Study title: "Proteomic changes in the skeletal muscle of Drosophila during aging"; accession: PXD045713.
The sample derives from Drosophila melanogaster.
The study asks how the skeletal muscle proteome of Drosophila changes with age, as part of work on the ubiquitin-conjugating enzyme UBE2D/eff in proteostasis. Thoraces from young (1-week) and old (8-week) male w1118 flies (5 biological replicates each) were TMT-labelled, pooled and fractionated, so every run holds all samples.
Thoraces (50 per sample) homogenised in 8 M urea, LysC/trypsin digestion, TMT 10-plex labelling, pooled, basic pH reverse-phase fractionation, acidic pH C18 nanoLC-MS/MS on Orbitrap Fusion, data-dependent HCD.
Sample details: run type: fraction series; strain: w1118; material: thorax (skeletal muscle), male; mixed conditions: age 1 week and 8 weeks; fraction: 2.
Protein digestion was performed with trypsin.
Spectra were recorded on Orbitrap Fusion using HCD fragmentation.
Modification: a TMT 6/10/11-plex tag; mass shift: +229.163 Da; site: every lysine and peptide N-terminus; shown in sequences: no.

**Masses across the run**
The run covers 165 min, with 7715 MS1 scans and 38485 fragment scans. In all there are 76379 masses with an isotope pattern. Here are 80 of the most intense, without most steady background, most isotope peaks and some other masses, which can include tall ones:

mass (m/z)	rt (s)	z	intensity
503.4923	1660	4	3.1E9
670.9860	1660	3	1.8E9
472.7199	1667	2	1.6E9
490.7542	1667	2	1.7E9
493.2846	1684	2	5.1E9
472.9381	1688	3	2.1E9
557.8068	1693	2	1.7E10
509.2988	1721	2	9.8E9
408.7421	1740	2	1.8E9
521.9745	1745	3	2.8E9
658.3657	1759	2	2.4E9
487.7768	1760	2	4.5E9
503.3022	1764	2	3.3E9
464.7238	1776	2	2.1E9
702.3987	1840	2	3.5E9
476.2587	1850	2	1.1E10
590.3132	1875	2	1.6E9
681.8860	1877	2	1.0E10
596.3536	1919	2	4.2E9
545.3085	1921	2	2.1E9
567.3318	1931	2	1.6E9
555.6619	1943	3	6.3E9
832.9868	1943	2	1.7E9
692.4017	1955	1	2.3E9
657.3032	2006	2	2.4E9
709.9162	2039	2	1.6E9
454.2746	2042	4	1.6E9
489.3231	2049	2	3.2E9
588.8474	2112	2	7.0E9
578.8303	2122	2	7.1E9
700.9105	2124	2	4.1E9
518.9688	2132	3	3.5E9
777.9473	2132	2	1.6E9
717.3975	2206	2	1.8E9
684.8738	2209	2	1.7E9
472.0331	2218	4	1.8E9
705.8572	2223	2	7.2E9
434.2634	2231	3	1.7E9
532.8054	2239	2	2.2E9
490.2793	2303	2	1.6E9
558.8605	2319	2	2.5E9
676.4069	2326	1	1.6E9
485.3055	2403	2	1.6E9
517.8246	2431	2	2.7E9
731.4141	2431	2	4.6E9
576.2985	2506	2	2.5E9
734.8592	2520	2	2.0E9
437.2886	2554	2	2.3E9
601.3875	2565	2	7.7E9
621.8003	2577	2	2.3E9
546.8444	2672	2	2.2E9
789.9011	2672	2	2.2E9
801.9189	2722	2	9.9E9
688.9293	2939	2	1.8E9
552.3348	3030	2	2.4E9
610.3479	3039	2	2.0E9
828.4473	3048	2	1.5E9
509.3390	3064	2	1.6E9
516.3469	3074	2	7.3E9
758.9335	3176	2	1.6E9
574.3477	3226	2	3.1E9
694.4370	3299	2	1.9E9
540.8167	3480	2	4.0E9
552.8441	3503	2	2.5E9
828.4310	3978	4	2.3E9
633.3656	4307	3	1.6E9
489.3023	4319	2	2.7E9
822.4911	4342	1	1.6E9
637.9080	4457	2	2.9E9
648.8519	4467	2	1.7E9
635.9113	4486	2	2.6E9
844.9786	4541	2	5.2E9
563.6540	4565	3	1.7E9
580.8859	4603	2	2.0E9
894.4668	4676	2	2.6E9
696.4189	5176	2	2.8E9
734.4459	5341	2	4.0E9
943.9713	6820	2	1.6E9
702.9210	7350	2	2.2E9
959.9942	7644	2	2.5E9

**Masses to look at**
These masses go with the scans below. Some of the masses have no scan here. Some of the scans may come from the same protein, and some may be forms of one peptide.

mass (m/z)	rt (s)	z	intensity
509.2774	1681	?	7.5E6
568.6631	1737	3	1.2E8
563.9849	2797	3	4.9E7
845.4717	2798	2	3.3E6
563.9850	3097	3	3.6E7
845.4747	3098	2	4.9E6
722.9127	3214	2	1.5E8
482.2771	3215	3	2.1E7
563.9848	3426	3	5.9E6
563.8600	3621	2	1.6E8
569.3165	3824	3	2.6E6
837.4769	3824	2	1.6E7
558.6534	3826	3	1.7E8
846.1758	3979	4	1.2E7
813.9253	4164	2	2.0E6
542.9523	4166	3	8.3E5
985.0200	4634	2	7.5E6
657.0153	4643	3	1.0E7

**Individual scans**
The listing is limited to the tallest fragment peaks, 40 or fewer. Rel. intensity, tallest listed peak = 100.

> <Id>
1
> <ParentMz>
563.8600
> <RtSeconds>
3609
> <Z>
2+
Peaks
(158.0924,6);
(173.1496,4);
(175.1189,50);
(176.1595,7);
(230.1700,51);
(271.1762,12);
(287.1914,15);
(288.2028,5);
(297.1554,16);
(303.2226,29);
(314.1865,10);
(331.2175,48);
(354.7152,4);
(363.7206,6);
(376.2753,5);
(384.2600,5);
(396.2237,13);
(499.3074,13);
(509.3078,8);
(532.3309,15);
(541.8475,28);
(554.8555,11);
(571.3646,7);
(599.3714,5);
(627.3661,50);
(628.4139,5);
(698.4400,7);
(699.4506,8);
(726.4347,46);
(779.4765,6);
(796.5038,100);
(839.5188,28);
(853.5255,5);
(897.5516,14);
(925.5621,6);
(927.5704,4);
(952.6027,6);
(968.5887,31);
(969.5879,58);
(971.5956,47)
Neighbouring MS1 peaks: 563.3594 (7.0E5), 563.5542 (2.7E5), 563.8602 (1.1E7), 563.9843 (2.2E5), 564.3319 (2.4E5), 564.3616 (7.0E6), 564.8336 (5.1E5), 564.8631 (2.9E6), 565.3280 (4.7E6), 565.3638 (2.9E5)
Candidates:
- TPAQVLLR (near certain)
Peak identities: 158.0924 y1-NH3 | 175.1189 y1 | 230.1700 tag ion | 271.1762 y2-NH3 | 288.2028 y2 | 297.1554 internal PAQ | 303.2226 a1 | 331.2175 b1 | 384.2600 y3-NH3 | 396.2237 internal PAQV | 499.3074 b3 | 509.3078 internal PAQVL | 554.8555 precursor-H2O(2+) | 599.3714 a4 | 627.3661 b4 | 628.4139 y5 | 698.4400 a5 | 699.4506 y6 | 726.4347 b5 | 779.4765 y7-NH3 | 796.5038 y7 | 839.5188 b6 | 952.6027 b7

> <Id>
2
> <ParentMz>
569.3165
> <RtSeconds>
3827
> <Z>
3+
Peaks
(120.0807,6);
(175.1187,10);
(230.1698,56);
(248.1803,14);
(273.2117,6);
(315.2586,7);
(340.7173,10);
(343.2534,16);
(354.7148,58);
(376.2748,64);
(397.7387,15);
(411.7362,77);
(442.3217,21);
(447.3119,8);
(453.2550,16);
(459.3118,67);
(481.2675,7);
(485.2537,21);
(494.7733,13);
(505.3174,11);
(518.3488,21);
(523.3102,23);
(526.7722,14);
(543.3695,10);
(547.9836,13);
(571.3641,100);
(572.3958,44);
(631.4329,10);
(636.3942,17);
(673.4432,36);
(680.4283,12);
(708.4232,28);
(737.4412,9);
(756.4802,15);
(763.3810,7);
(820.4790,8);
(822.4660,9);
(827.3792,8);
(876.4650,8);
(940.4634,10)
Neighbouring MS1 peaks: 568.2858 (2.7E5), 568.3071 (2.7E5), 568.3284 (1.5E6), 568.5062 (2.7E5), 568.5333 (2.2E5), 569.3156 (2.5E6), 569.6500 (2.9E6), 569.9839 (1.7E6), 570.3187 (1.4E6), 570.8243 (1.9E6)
Candidates:
- LVEHNM(ox)TLM(ox)K (near certain)
Peak identities: 230.1698 tag ion | 315.2586 a1 | 343.2534 b1 | 354.7148 b4(2+) | 376.2748 y1 | 411.7362 b5(2+) | 442.3217 b2 | 459.3118 y2-CH4SO | 485.2537 b6(2+) | 523.3102 y2 | 526.7722 b7-H2O(2+) | 543.3695 a3 | 547.9836 precursor-CH4SO(3+) | 571.3641 b3 | 572.3958 y3-CH4SO | 636.3942 y3 | 673.4432 y4-CH4SO | 680.4283 a4 | 708.4232 b4 | 737.4412 y4 | 820.4790 y5-CH4SO | 822.4660 b5

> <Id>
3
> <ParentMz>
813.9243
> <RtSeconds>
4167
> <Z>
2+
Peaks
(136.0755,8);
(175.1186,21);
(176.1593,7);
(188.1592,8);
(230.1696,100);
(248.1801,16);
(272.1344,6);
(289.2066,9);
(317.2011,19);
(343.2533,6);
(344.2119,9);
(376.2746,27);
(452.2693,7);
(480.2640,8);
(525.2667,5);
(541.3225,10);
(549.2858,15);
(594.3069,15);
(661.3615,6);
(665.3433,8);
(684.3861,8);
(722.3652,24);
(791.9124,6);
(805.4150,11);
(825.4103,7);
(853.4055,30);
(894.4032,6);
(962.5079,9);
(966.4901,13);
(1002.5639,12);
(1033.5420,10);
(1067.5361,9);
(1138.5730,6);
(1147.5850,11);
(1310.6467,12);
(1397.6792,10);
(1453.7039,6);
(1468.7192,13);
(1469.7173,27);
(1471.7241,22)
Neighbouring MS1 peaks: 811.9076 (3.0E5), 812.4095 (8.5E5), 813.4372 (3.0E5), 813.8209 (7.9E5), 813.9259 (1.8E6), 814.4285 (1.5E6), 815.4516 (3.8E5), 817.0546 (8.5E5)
Candidates:
- SYNAGMLTALSNR (near certain)
Peak identities: 136.0755 Imm-Y | 175.1186 y1 | 230.1696 tag ion | 272.1344 y2-NH3 | 289.2066 a1 | 317.2011 b1 | 452.2693 a2 | 480.2640 b2 | 594.3069 b3 | 661.3615 y6 | 665.3433 b4 | 722.3652 b5 | 805.4150 precursor-NH3(2+) | 825.4103 a6 | 853.4055 b6 | 962.5079 y9 | 966.4901 b7 | 1033.5420 y10 | 1067.5361 b8 | 1138.5730 b9 | 1147.5850 y11 | 1310.6467 y12

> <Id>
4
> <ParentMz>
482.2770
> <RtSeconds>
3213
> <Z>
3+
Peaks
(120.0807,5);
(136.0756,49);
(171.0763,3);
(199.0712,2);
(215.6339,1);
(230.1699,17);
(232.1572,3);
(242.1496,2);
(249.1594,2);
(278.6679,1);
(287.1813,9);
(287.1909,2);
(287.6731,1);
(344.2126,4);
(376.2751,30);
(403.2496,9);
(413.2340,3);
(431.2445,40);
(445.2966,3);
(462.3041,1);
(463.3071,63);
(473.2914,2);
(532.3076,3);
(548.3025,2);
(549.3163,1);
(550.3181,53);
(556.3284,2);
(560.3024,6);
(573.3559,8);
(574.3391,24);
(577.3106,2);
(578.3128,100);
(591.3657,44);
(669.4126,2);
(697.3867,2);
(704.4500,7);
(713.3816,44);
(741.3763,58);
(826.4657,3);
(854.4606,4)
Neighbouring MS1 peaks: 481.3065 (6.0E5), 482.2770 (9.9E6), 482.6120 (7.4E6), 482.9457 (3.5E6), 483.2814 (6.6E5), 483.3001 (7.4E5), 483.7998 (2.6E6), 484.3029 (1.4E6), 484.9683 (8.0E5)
Candidates:
- GGSFYIQSK (near certain)
Peak identities: 120.0807 Imm-F | 136.0756 Imm-Y | 230.1699 tag ion | 232.1572 y2(2+) | 242.1496 internal IQ | 287.1813 y3-H2O(2+) | 287.1909 b1 | 287.6731 y3-NH3(2+) | 344.2126 b2 | 376.2751 y1 | 403.2496 a3 | 413.2340 b3-H2O | 431.2445 b3 | 445.2966 y2-H2O | 463.3071 y2 | 550.3181 a4 | 560.3024 b4-H2O | 573.3559 y3-H2O | 574.3391 y3-NH3 | 578.3128 b4 | 591.3657 y3 | 704.4500 y4 | 713.3816 a5 | 741.3763 b5 | 826.4657 a6 | 854.4606 b6

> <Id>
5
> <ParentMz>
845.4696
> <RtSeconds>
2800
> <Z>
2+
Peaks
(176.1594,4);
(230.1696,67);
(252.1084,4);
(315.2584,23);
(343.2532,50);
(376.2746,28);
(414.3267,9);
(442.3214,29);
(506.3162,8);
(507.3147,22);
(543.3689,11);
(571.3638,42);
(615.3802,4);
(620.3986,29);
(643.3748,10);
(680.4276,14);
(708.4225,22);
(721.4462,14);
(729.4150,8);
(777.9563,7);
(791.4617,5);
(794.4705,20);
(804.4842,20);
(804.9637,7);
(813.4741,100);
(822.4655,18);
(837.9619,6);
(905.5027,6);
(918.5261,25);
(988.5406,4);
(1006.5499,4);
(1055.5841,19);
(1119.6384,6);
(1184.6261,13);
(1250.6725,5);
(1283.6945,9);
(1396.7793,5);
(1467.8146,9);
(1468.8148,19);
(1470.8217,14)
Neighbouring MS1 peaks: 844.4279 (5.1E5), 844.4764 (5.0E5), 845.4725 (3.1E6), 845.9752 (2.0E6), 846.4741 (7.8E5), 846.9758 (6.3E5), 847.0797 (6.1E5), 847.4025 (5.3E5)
Relative to scan 2, the neutral mass is about 16.00 Da lighter. The peaks in common include scan 2's b1, b2, b3, b4, b5 and y1. Moved by the same mass: that scan's y2 to 507.3147, y3 to 620.3986, y4 to 721.4462.
Candidates:
- LVEHNM(ox)TLMK (very likely)
Peak identities: 230.1696 tag ion | 252.1084 internal HN | 315.2584 a1 | 343.2532 b1 | 376.2746 y1 | 414.3267 a2 | 442.3214 b2 | 507.3147 y2 | 543.3689 a3 | 571.3638 b3 | 620.3986 y3 | 680.4276 a4 | 708.4225 b4 | 721.4462 y4 | 794.4705 a5 | 804.4842 y5-CH4SO | 813.4741 precursor-CH4SO(2+) | 822.4655 b5 | 905.5027 b6-CH4SO | 918.5261 y6-CH4SO | 1006.5499 b7-CH4SO | 1055.5841 y7-CH4SO | 1119.6384 b8-CH4SO | 1184.6261 y8-CH4SO | 1250.6725 b9-CH4SO | 1283.6945 y9-CH4SO

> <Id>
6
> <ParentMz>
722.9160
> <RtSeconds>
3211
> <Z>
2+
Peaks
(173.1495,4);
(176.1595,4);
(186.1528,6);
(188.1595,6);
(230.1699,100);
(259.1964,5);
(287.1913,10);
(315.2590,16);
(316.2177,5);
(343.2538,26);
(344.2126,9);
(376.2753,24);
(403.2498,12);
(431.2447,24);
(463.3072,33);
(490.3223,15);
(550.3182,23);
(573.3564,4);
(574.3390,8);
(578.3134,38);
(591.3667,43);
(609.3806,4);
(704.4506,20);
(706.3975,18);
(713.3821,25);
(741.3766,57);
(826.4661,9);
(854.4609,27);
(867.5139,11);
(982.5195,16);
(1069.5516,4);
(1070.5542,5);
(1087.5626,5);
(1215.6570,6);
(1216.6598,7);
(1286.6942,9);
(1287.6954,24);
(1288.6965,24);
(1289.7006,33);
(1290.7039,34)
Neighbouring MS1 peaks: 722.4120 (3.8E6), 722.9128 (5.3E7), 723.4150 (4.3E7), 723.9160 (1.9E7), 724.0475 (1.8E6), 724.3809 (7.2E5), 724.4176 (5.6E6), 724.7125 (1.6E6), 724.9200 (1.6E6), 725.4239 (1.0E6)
Same neutral mass as scan 4, in a different charge state and at about the same time. Recurring here: scan 4's b3, b4, b5, b6, y1, y2, y3 and y4.
Candidates:
- GGSFYIQSK (near certain)
Peak identities: 230.1699 tag ion | 259.1964 a1 | 287.1913 b1 | 316.2177 a2 | 344.2126 b2 | 376.2753 y1 | 403.2498 a3 | 431.2447 b3 | 463.3072 y2 | 550.3182 a4 | 573.3564 y3-H2O | 574.3390 y3-NH3 | 578.3134 b4 | 591.3667 y3 | 704.4506 y4 | 713.3821 a5 | 741.3766 b5 | 826.4661 a6 | 854.4609 b6 | 867.5139 y5 | 982.5195 b7 | 1069.5516 b8 | 1070.5542 b8+i

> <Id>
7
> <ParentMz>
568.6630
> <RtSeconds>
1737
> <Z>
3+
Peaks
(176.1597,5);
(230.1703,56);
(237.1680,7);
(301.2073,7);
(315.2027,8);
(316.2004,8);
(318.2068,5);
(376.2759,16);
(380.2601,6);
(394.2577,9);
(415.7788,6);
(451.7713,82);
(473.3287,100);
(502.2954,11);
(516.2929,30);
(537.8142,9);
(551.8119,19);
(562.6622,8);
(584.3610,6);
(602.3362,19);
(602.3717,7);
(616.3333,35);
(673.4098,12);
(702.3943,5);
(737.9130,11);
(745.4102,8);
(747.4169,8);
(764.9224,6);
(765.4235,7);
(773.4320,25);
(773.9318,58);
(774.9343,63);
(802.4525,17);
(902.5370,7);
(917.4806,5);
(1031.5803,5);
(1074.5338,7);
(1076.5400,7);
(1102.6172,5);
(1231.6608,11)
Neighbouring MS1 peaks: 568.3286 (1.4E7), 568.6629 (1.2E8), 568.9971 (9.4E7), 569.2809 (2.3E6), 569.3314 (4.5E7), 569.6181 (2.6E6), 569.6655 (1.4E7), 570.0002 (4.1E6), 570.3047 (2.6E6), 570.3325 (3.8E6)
Candidates:
- AKEDEAEPK (near certain)
Peak identities: 230.1703 tag ion | 237.1680 y2(2+) | 301.2073 b1 | 376.2759 y1 | 394.2577 b3(2+) | 451.7713 b4(2+) | 473.3287 y2 | 516.2929 b5(2+) | 551.8119 b6(2+) | 562.6622 precursor-H2O(3+) | 584.3610 y3-H2O | 602.3362 internal KED | 602.3717 y3 | 616.3333 b7(2+) | 673.4098 y4 | 702.3943 y8(2+) | 802.4525 y5 | 902.5370 b4 | 917.4806 y6 | 1031.5803 b5 | 1102.6172 b6 | 1231.6608 b7

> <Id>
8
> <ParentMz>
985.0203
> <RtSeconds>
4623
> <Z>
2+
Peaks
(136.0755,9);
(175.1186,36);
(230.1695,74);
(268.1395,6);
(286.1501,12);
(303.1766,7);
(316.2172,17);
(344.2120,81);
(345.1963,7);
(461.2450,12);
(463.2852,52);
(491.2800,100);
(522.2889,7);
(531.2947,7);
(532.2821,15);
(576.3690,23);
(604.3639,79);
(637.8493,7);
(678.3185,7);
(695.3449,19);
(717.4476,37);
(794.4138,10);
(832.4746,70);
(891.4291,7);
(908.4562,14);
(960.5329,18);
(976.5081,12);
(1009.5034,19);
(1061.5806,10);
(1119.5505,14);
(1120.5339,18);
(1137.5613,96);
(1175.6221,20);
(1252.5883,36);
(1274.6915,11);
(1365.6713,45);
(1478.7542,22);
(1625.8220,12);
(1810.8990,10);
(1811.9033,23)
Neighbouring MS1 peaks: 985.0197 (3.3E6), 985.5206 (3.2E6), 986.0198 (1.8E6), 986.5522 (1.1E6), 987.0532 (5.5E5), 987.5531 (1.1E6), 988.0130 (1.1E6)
Candidates:
- NFILDQTNVYASAQR (near certain)
Peak identities: 136.0755 Imm-Y | 175.1186 y1 | 230.1695 tag ion | 286.1501 y2-NH3 | 303.1766 y2 | 316.2172 a1 | 344.2120 b1 | 461.2450 y4 | 463.2852 a2 | 491.2800 b2 | 532.2821 y5 | 576.3690 a3 | 604.3639 b3 | 678.3185 y6-NH3 | 695.3449 y6 | 717.4476 b4 | 794.4138 y7 | 832.4746 b5 | 891.4291 y8-NH3 | 908.4562 y8 | 960.5329 b6 | 976.5081 precursor-NH3(2+) | 1009.5034 y9 | 1061.5806 b7 | 1119.5505 y10-H2O | 1120.5339 y10-NH3 | 1137.5613 y10 | 1175.6221 b8 | 1252.5883 y11 | 1274.6915 b9 | 1365.6713 y12 | 1478.7542 y13 | 1625.8220 y14

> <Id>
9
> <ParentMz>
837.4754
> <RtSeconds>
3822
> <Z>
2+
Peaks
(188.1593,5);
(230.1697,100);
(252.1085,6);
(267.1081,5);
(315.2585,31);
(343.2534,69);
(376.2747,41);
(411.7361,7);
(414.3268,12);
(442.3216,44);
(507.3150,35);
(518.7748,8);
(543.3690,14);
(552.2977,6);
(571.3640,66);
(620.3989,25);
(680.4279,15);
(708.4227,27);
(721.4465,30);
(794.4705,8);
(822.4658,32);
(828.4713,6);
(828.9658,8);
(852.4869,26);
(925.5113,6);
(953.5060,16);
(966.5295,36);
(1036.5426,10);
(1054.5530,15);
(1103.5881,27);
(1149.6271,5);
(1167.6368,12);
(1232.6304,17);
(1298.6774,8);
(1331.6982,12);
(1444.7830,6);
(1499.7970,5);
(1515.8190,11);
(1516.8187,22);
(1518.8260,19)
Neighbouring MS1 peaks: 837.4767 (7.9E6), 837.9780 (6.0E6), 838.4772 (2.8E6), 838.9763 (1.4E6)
Compared with scan 5, the neutral mass is about 15.99 Da lighter. The peaks in common include that scan's b2, b3, b4, b5, y1, y2, y3 and y4.
Candidates:
- LVEHNMTLMK (near certain)
Peak identities: 230.1697 tag ion | 252.1085 internal HN | 267.1081 internal EH | 315.2585 a1 | 343.2534 b1 | 376.2747 y1 | 411.7361 b5(2+) | 414.3268 a2 | 442.3216 b2 | 507.3150 y2 | 518.7748 b7-H2O(2+) | 543.3690 a3 | 552.2977 y7(2+) | 571.3640 b3 | 620.3989 y3 | 680.4279 a4 | 708.4227 b4 | 721.4465 y4 | 794.4705 a5 | 822.4658 b5 | 828.4713 precursor-H2O(2+) | 828.9658 precursor-NH3(2+) | 852.4869 y5 | 925.5113 a6 | 953.5060 b6 | 966.5295 y6 | 1036.5426 b7-H2O | 1054.5530 b7 | 1103.5881 y7 | 1149.6271 b8-H2O | 1167.6368 b8 | 1232.6304 y8 | 1298.6774 b9 | 1331.6982 y9

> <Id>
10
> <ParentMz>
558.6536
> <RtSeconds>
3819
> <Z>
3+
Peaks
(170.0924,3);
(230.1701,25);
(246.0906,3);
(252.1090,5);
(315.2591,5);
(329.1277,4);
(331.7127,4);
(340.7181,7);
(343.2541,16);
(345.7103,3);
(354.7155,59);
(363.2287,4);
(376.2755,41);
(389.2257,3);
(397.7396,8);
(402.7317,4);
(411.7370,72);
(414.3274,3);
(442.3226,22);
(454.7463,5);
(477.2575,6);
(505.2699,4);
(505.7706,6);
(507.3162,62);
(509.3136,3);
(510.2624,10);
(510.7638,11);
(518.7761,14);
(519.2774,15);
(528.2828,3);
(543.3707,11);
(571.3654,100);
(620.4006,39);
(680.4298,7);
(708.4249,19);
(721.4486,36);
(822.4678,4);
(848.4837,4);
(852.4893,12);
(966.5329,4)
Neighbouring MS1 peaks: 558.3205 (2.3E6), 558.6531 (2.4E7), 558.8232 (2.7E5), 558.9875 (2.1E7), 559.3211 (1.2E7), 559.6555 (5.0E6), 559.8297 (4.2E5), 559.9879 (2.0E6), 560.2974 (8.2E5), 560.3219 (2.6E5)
Same neutral mass as scan 9, in a different charge state and at about the same time. Shared peaks include that scan's b5, b5(2+), y1, y2, y3, y4, y5 and y6.
Candidates:
- LVEHNMTLMK (near certain)
Peak identities: 230.1701 tag ion | 246.0906 internal NM | 252.1090 internal HN | 315.2591 a1 | 343.2541 b1 | 345.7103 b4-H2O(2+) | 354.7155 b4(2+) | 376.2755 y1 | 402.7317 b5-H2O(2+) | 411.7370 b5(2+) | 414.3274 a2 | 442.3226 b2 | 477.2575 b6(2+) | 507.3162 y2 | 518.7761 b7-H2O(2+) | 519.2774 b7-H2O(2+)+i | 543.3707 a3 | 571.3654 b3 | 620.4006 y3 | 680.4298 a4 | 708.4249 b4 | 721.4486 y4 | 822.4678 b5 | 852.4893 y5 | 966.5329 y6

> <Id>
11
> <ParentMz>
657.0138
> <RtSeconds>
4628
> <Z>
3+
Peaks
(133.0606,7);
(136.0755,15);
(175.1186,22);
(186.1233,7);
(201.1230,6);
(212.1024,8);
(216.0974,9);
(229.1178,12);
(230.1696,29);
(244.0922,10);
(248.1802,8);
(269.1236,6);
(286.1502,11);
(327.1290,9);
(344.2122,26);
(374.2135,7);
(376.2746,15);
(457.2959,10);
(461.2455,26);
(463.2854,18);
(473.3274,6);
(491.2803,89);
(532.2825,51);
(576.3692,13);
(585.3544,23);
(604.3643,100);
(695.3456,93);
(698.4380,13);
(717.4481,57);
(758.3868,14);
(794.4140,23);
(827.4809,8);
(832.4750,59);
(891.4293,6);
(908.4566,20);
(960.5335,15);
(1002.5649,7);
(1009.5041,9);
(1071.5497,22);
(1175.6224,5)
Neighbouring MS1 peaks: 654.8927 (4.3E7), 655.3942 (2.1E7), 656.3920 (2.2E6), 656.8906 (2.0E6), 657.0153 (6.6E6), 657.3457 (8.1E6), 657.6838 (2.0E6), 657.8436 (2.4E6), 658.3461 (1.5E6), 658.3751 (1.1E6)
Same neutral mass as scan 8, in a different charge state and at about the same time. Shared peaks include that scan's b8, y1, y4, y5, y6, y7, y8 and y9.
Candidates:
- NFILDQTNVYASAQR (near certain)
Peak identities: 136.0755 Imm-Y | 175.1186 y1 | 201.1230 internal LD-CO | 216.0974 internal TN | 229.1178 internal LD | 230.1696 tag ion | 244.0922 internal DQ | 286.1502 y2-NH3 | 344.2122 b1 | 374.2135 y3 | 461.2455 y4 | 463.2854 a2 | 491.2803 b2 | 532.2825 y5 | 576.3692 a3 | 604.3643 b3 | 695.3456 y6 | 717.4481 b4 | 794.4140 y7 | 832.4750 b5 | 891.4293 y8-NH3 | 908.4566 y8 | 960.5335 b6 | 1009.5041 y9 | 1175.6224 b8

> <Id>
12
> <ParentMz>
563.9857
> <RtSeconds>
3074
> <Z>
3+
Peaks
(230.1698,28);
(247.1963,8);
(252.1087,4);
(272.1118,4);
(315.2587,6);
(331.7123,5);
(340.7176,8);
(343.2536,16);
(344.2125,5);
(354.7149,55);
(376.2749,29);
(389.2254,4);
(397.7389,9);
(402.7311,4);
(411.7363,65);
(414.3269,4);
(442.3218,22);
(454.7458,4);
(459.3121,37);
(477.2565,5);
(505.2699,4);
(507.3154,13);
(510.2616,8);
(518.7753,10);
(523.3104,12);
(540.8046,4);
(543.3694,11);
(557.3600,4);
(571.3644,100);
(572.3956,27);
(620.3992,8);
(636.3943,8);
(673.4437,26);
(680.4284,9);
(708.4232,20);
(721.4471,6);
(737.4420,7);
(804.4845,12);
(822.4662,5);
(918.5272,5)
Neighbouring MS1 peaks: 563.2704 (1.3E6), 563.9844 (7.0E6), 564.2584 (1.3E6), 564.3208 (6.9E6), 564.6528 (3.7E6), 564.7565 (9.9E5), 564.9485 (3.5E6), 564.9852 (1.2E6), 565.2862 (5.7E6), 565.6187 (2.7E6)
Same neutral mass as scan 5, at another charge, but 5 min later. A modification may sit on another residue here, which would move the fragments between the two sites. Shared peaks include scan 5's b1, b2, b3, b4, b5 and y1.
Candidates:
- LVEHNMTLM(ox)K (very likely)
- LVEHNM(ox)TLMK (long shot)
Localization is not certain.
Peak identities (best match): 230.1698 tag ion | 252.1087 internal HN | 315.2587 a1 | 343.2536 b1 | 354.7149 b4(2+) | 376.2749 y1 | 402.7311 b5-H2O(2+) | 411.7363 b5(2+) | 414.3269 a2 | 442.3218 b2 | 459.3121 y2-CH4SO | 477.2565 b6(2+) | 518.7753 b7-H2O(2+) | 523.3104 y2 | 543.3694 a3 | 571.3644 b3 | 572.3956 y3-CH4SO | 636.3943 y3 | 673.4437 y4-CH4SO | 680.4284 a4 | 708.4232 b4 | 737.4420 y4 | 804.4845 y5-CH4SO | 822.4662 b5 | 918.5272 y6-CH4SO

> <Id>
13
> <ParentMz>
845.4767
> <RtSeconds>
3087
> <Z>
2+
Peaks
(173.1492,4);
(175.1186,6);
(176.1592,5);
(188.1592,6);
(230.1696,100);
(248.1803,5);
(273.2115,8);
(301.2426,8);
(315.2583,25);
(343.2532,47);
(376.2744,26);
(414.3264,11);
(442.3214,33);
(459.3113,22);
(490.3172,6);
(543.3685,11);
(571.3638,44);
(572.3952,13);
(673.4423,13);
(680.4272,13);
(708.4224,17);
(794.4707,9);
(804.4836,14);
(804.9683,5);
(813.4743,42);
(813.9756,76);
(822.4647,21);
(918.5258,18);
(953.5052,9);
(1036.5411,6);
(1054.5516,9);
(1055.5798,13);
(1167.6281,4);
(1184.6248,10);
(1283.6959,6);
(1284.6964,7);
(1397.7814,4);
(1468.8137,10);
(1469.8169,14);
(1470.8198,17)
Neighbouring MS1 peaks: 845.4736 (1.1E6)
The same neutral mass as scan 12, in a different charge state and at about the same time. Shared peaks include that scan's b1, b2, b3, b4, b5 and y1.
Candidates:
- LVEHNMTLM(ox)K (near certain)
Peak identities: 230.1696 tag ion | 315.2583 a1 | 343.2532 b1 | 376.2744 y1 | 414.3264 a2 | 442.3214 b2 | 459.3113 y2-CH4SO | 543.3685 a3 | 571.3638 b3 | 572.3952 y3-CH4SO | 673.4423 y4-CH4SO | 680.4272 a4 | 708.4224 b4 | 794.4707 a5 | 804.4836 y5-CH4SO | 813.4743 precursor-CH4SO(2+) | 813.9756 precursor-CH4SO(2+)+i | 822.4647 b5 | 918.5258 y6-CH4SO | 953.5052 b6 | 1036.5411 b7-H2O | 1054.5516 b7 | 1055.5798 y7-CH4SO | 1167.6281 b8 | 1184.6248 y8-CH4SO | 1283.6959 y9-CH4SO | 1284.6964 y9-CH4SO+i

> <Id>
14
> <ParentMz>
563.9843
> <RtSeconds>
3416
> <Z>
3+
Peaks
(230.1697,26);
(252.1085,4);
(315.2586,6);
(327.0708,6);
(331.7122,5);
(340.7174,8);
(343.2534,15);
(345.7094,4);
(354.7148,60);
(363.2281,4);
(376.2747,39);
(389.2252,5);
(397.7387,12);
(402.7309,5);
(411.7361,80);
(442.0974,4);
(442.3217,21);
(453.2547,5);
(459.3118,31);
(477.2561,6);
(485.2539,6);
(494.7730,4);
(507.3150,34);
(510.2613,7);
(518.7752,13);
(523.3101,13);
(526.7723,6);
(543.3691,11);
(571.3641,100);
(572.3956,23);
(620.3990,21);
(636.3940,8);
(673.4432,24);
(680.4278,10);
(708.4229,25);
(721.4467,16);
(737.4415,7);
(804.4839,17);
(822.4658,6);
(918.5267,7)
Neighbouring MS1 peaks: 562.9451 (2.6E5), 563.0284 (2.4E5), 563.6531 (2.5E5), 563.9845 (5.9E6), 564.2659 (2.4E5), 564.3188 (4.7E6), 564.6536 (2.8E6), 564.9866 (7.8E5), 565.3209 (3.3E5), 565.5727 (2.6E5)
Same precursor as scan 12, but 6 min later. A modification may sit on another residue here, which would move the fragments between the two sites. Recurring here: scan 12's b1, b2, b3, b4, b4(2+), b5, b5(2+) and y1.
Candidates:
- LVEHNM(ox)TLMK (very likely)
- LVEHNMTLM(ox)K (long shot)
Localization is not certain.
Peak identities (best match): 230.1697 tag ion | 252.1085 internal HN | 315.2586 a1 | 343.2534 b1 | 345.7094 b4-H2O(2+) | 354.7148 b4(2+) | 376.2747 y1 | 402.7309 b5-H2O(2+) | 411.7361 b5(2+) | 442.3217 b2 | 485.2539 b6(2+) | 507.3150 y2 | 526.7723 b7-H2O(2+) | 543.3691 a3 | 571.3641 b3 | 620.3990 y3 | 680.4278 a4 | 708.4229 b4 | 721.4467 y4 | 804.4839 y5-CH4SO | 822.4658 b5 | 918.5267 y6-CH4SO

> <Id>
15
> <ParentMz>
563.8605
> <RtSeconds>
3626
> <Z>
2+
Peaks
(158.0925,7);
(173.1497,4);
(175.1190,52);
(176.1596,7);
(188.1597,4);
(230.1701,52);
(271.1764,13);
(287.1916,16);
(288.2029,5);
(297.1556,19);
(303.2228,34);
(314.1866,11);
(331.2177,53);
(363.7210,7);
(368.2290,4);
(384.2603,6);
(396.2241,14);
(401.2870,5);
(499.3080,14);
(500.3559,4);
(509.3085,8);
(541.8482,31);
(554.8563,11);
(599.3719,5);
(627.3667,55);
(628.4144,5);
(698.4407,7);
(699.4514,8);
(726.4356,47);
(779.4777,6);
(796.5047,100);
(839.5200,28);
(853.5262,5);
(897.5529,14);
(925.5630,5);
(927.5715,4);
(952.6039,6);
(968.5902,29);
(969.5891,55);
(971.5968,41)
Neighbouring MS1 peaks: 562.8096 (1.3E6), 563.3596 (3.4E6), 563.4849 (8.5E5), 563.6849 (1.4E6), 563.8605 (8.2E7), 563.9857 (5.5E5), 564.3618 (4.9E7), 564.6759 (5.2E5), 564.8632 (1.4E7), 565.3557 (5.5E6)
Same precursor as scan 1 and at about the same time. Shared peaks include scan 1's b5, b6, b7, y1, y2, y5, y6 and y7.
Candidates:
- TPAQVLLR (near certain)
Peak identities: 158.0925 y1-NH3 | 175.1190 y1 | 230.1701 tag ion | 271.1764 y2-NH3 | 288.2029 y2 | 297.1556 internal PAQ | 303.2228 a1 | 331.2177 b1 | 384.2603 y3-NH3 | 396.2241 internal PAQV | 401.2870 y3 | 499.3080 b3 | 500.3559 y4 | 509.3085 internal PAQVL | 554.8563 precursor-H2O(2+) | 599.3719 a4 | 627.3667 b4 | 628.4144 y5 | 698.4407 a5 | 699.4514 y6 | 726.4356 b5 | 779.4777 y7-NH3 | 796.5047 y7 | 839.5200 b6 | 952.6039 b7

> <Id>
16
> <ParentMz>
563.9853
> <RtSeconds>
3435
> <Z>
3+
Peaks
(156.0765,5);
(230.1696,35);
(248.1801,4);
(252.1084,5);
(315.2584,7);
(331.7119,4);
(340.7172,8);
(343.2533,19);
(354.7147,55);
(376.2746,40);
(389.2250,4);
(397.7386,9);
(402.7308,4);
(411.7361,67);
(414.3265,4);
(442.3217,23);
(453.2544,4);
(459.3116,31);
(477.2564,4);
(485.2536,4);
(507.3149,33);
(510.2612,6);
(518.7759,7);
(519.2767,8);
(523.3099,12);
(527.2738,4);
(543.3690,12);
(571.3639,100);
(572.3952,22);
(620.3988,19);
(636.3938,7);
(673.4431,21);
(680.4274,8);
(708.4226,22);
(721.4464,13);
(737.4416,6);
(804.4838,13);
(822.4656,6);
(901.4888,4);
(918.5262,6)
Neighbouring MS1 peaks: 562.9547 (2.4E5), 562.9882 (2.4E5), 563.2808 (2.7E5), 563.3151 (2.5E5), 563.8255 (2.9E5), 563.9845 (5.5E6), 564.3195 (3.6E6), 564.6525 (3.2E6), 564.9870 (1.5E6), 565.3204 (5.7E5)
Same precursor as scan 12, but 6 min later. A modification may sit on another residue here, which would move the fragments between the two sites. Shared peaks include that scan's b1, b2, b3, b4, b4(2+), b5, b5(2+) and y1.
Candidates:
- LVEHNM(ox)TLMK (very likely)
Peak identities: 230.1696 tag ion | 252.1084 internal HN | 315.2584 a1 | 343.2533 b1 | 354.7147 b4(2+) | 376.2746 y1 | 402.7308 b5-H2O(2+) | 411.7361 b5(2+) | 414.3265 a2 | 442.3217 b2 | 485.2536 b6(2+) | 507.3149 y2 | 543.3690 a3 | 571.3639 b3 | 620.3988 y3 | 680.4274 a4 | 708.4226 b4 | 721.4464 y4 | 804.4838 y5-CH4SO | 822.4656 b5 | 918.5262 y6-CH4SO

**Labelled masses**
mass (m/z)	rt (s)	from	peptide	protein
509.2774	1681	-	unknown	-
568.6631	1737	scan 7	AKEDEAEPK	GM15464p (C7LAA5)
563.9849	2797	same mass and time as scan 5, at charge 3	LVEHNM(ox)TLMK	slgA
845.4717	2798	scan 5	LVEHNM(ox)TLMK	slgA
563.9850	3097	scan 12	LVEHNMTLM(ox)K (site uncertain)	slgA
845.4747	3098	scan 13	LVEHNMTLM(ox)K	slgA
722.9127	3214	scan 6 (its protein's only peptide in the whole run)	GGSFYIQSK	blp (rests on one peptide)
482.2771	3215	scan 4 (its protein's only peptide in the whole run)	GGSFYIQSK	blp (rests on one peptide)
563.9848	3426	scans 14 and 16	LVEHNM(ox)TLMK	slgA
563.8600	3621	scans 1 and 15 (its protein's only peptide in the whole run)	TPAQVLLR	Ar5 (rests on one peptide)
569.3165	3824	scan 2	LVEHNM(ox)TLM(ox)K	slgA
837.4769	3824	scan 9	LVEHNMTLMK	slgA
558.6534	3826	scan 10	LVEHNMTLMK	slgA
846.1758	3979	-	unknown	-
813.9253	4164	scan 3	SYNAGMLTALSNR	mt:ND5
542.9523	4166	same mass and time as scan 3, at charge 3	SYNAGMLTALSNR	mt:ND5
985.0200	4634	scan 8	NFILDQTNVYASAQR	GM15464p (C7LAA5)
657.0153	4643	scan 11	NFILDQTNVYASAQR	GM15464p (C7LAA5)

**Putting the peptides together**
- Scans 7, 8 and 11: 2 peptides of GM15464p (CG30122-RB, C7LAA5). These scans cover residues 375-383 and 610-624 of its 1095 residues.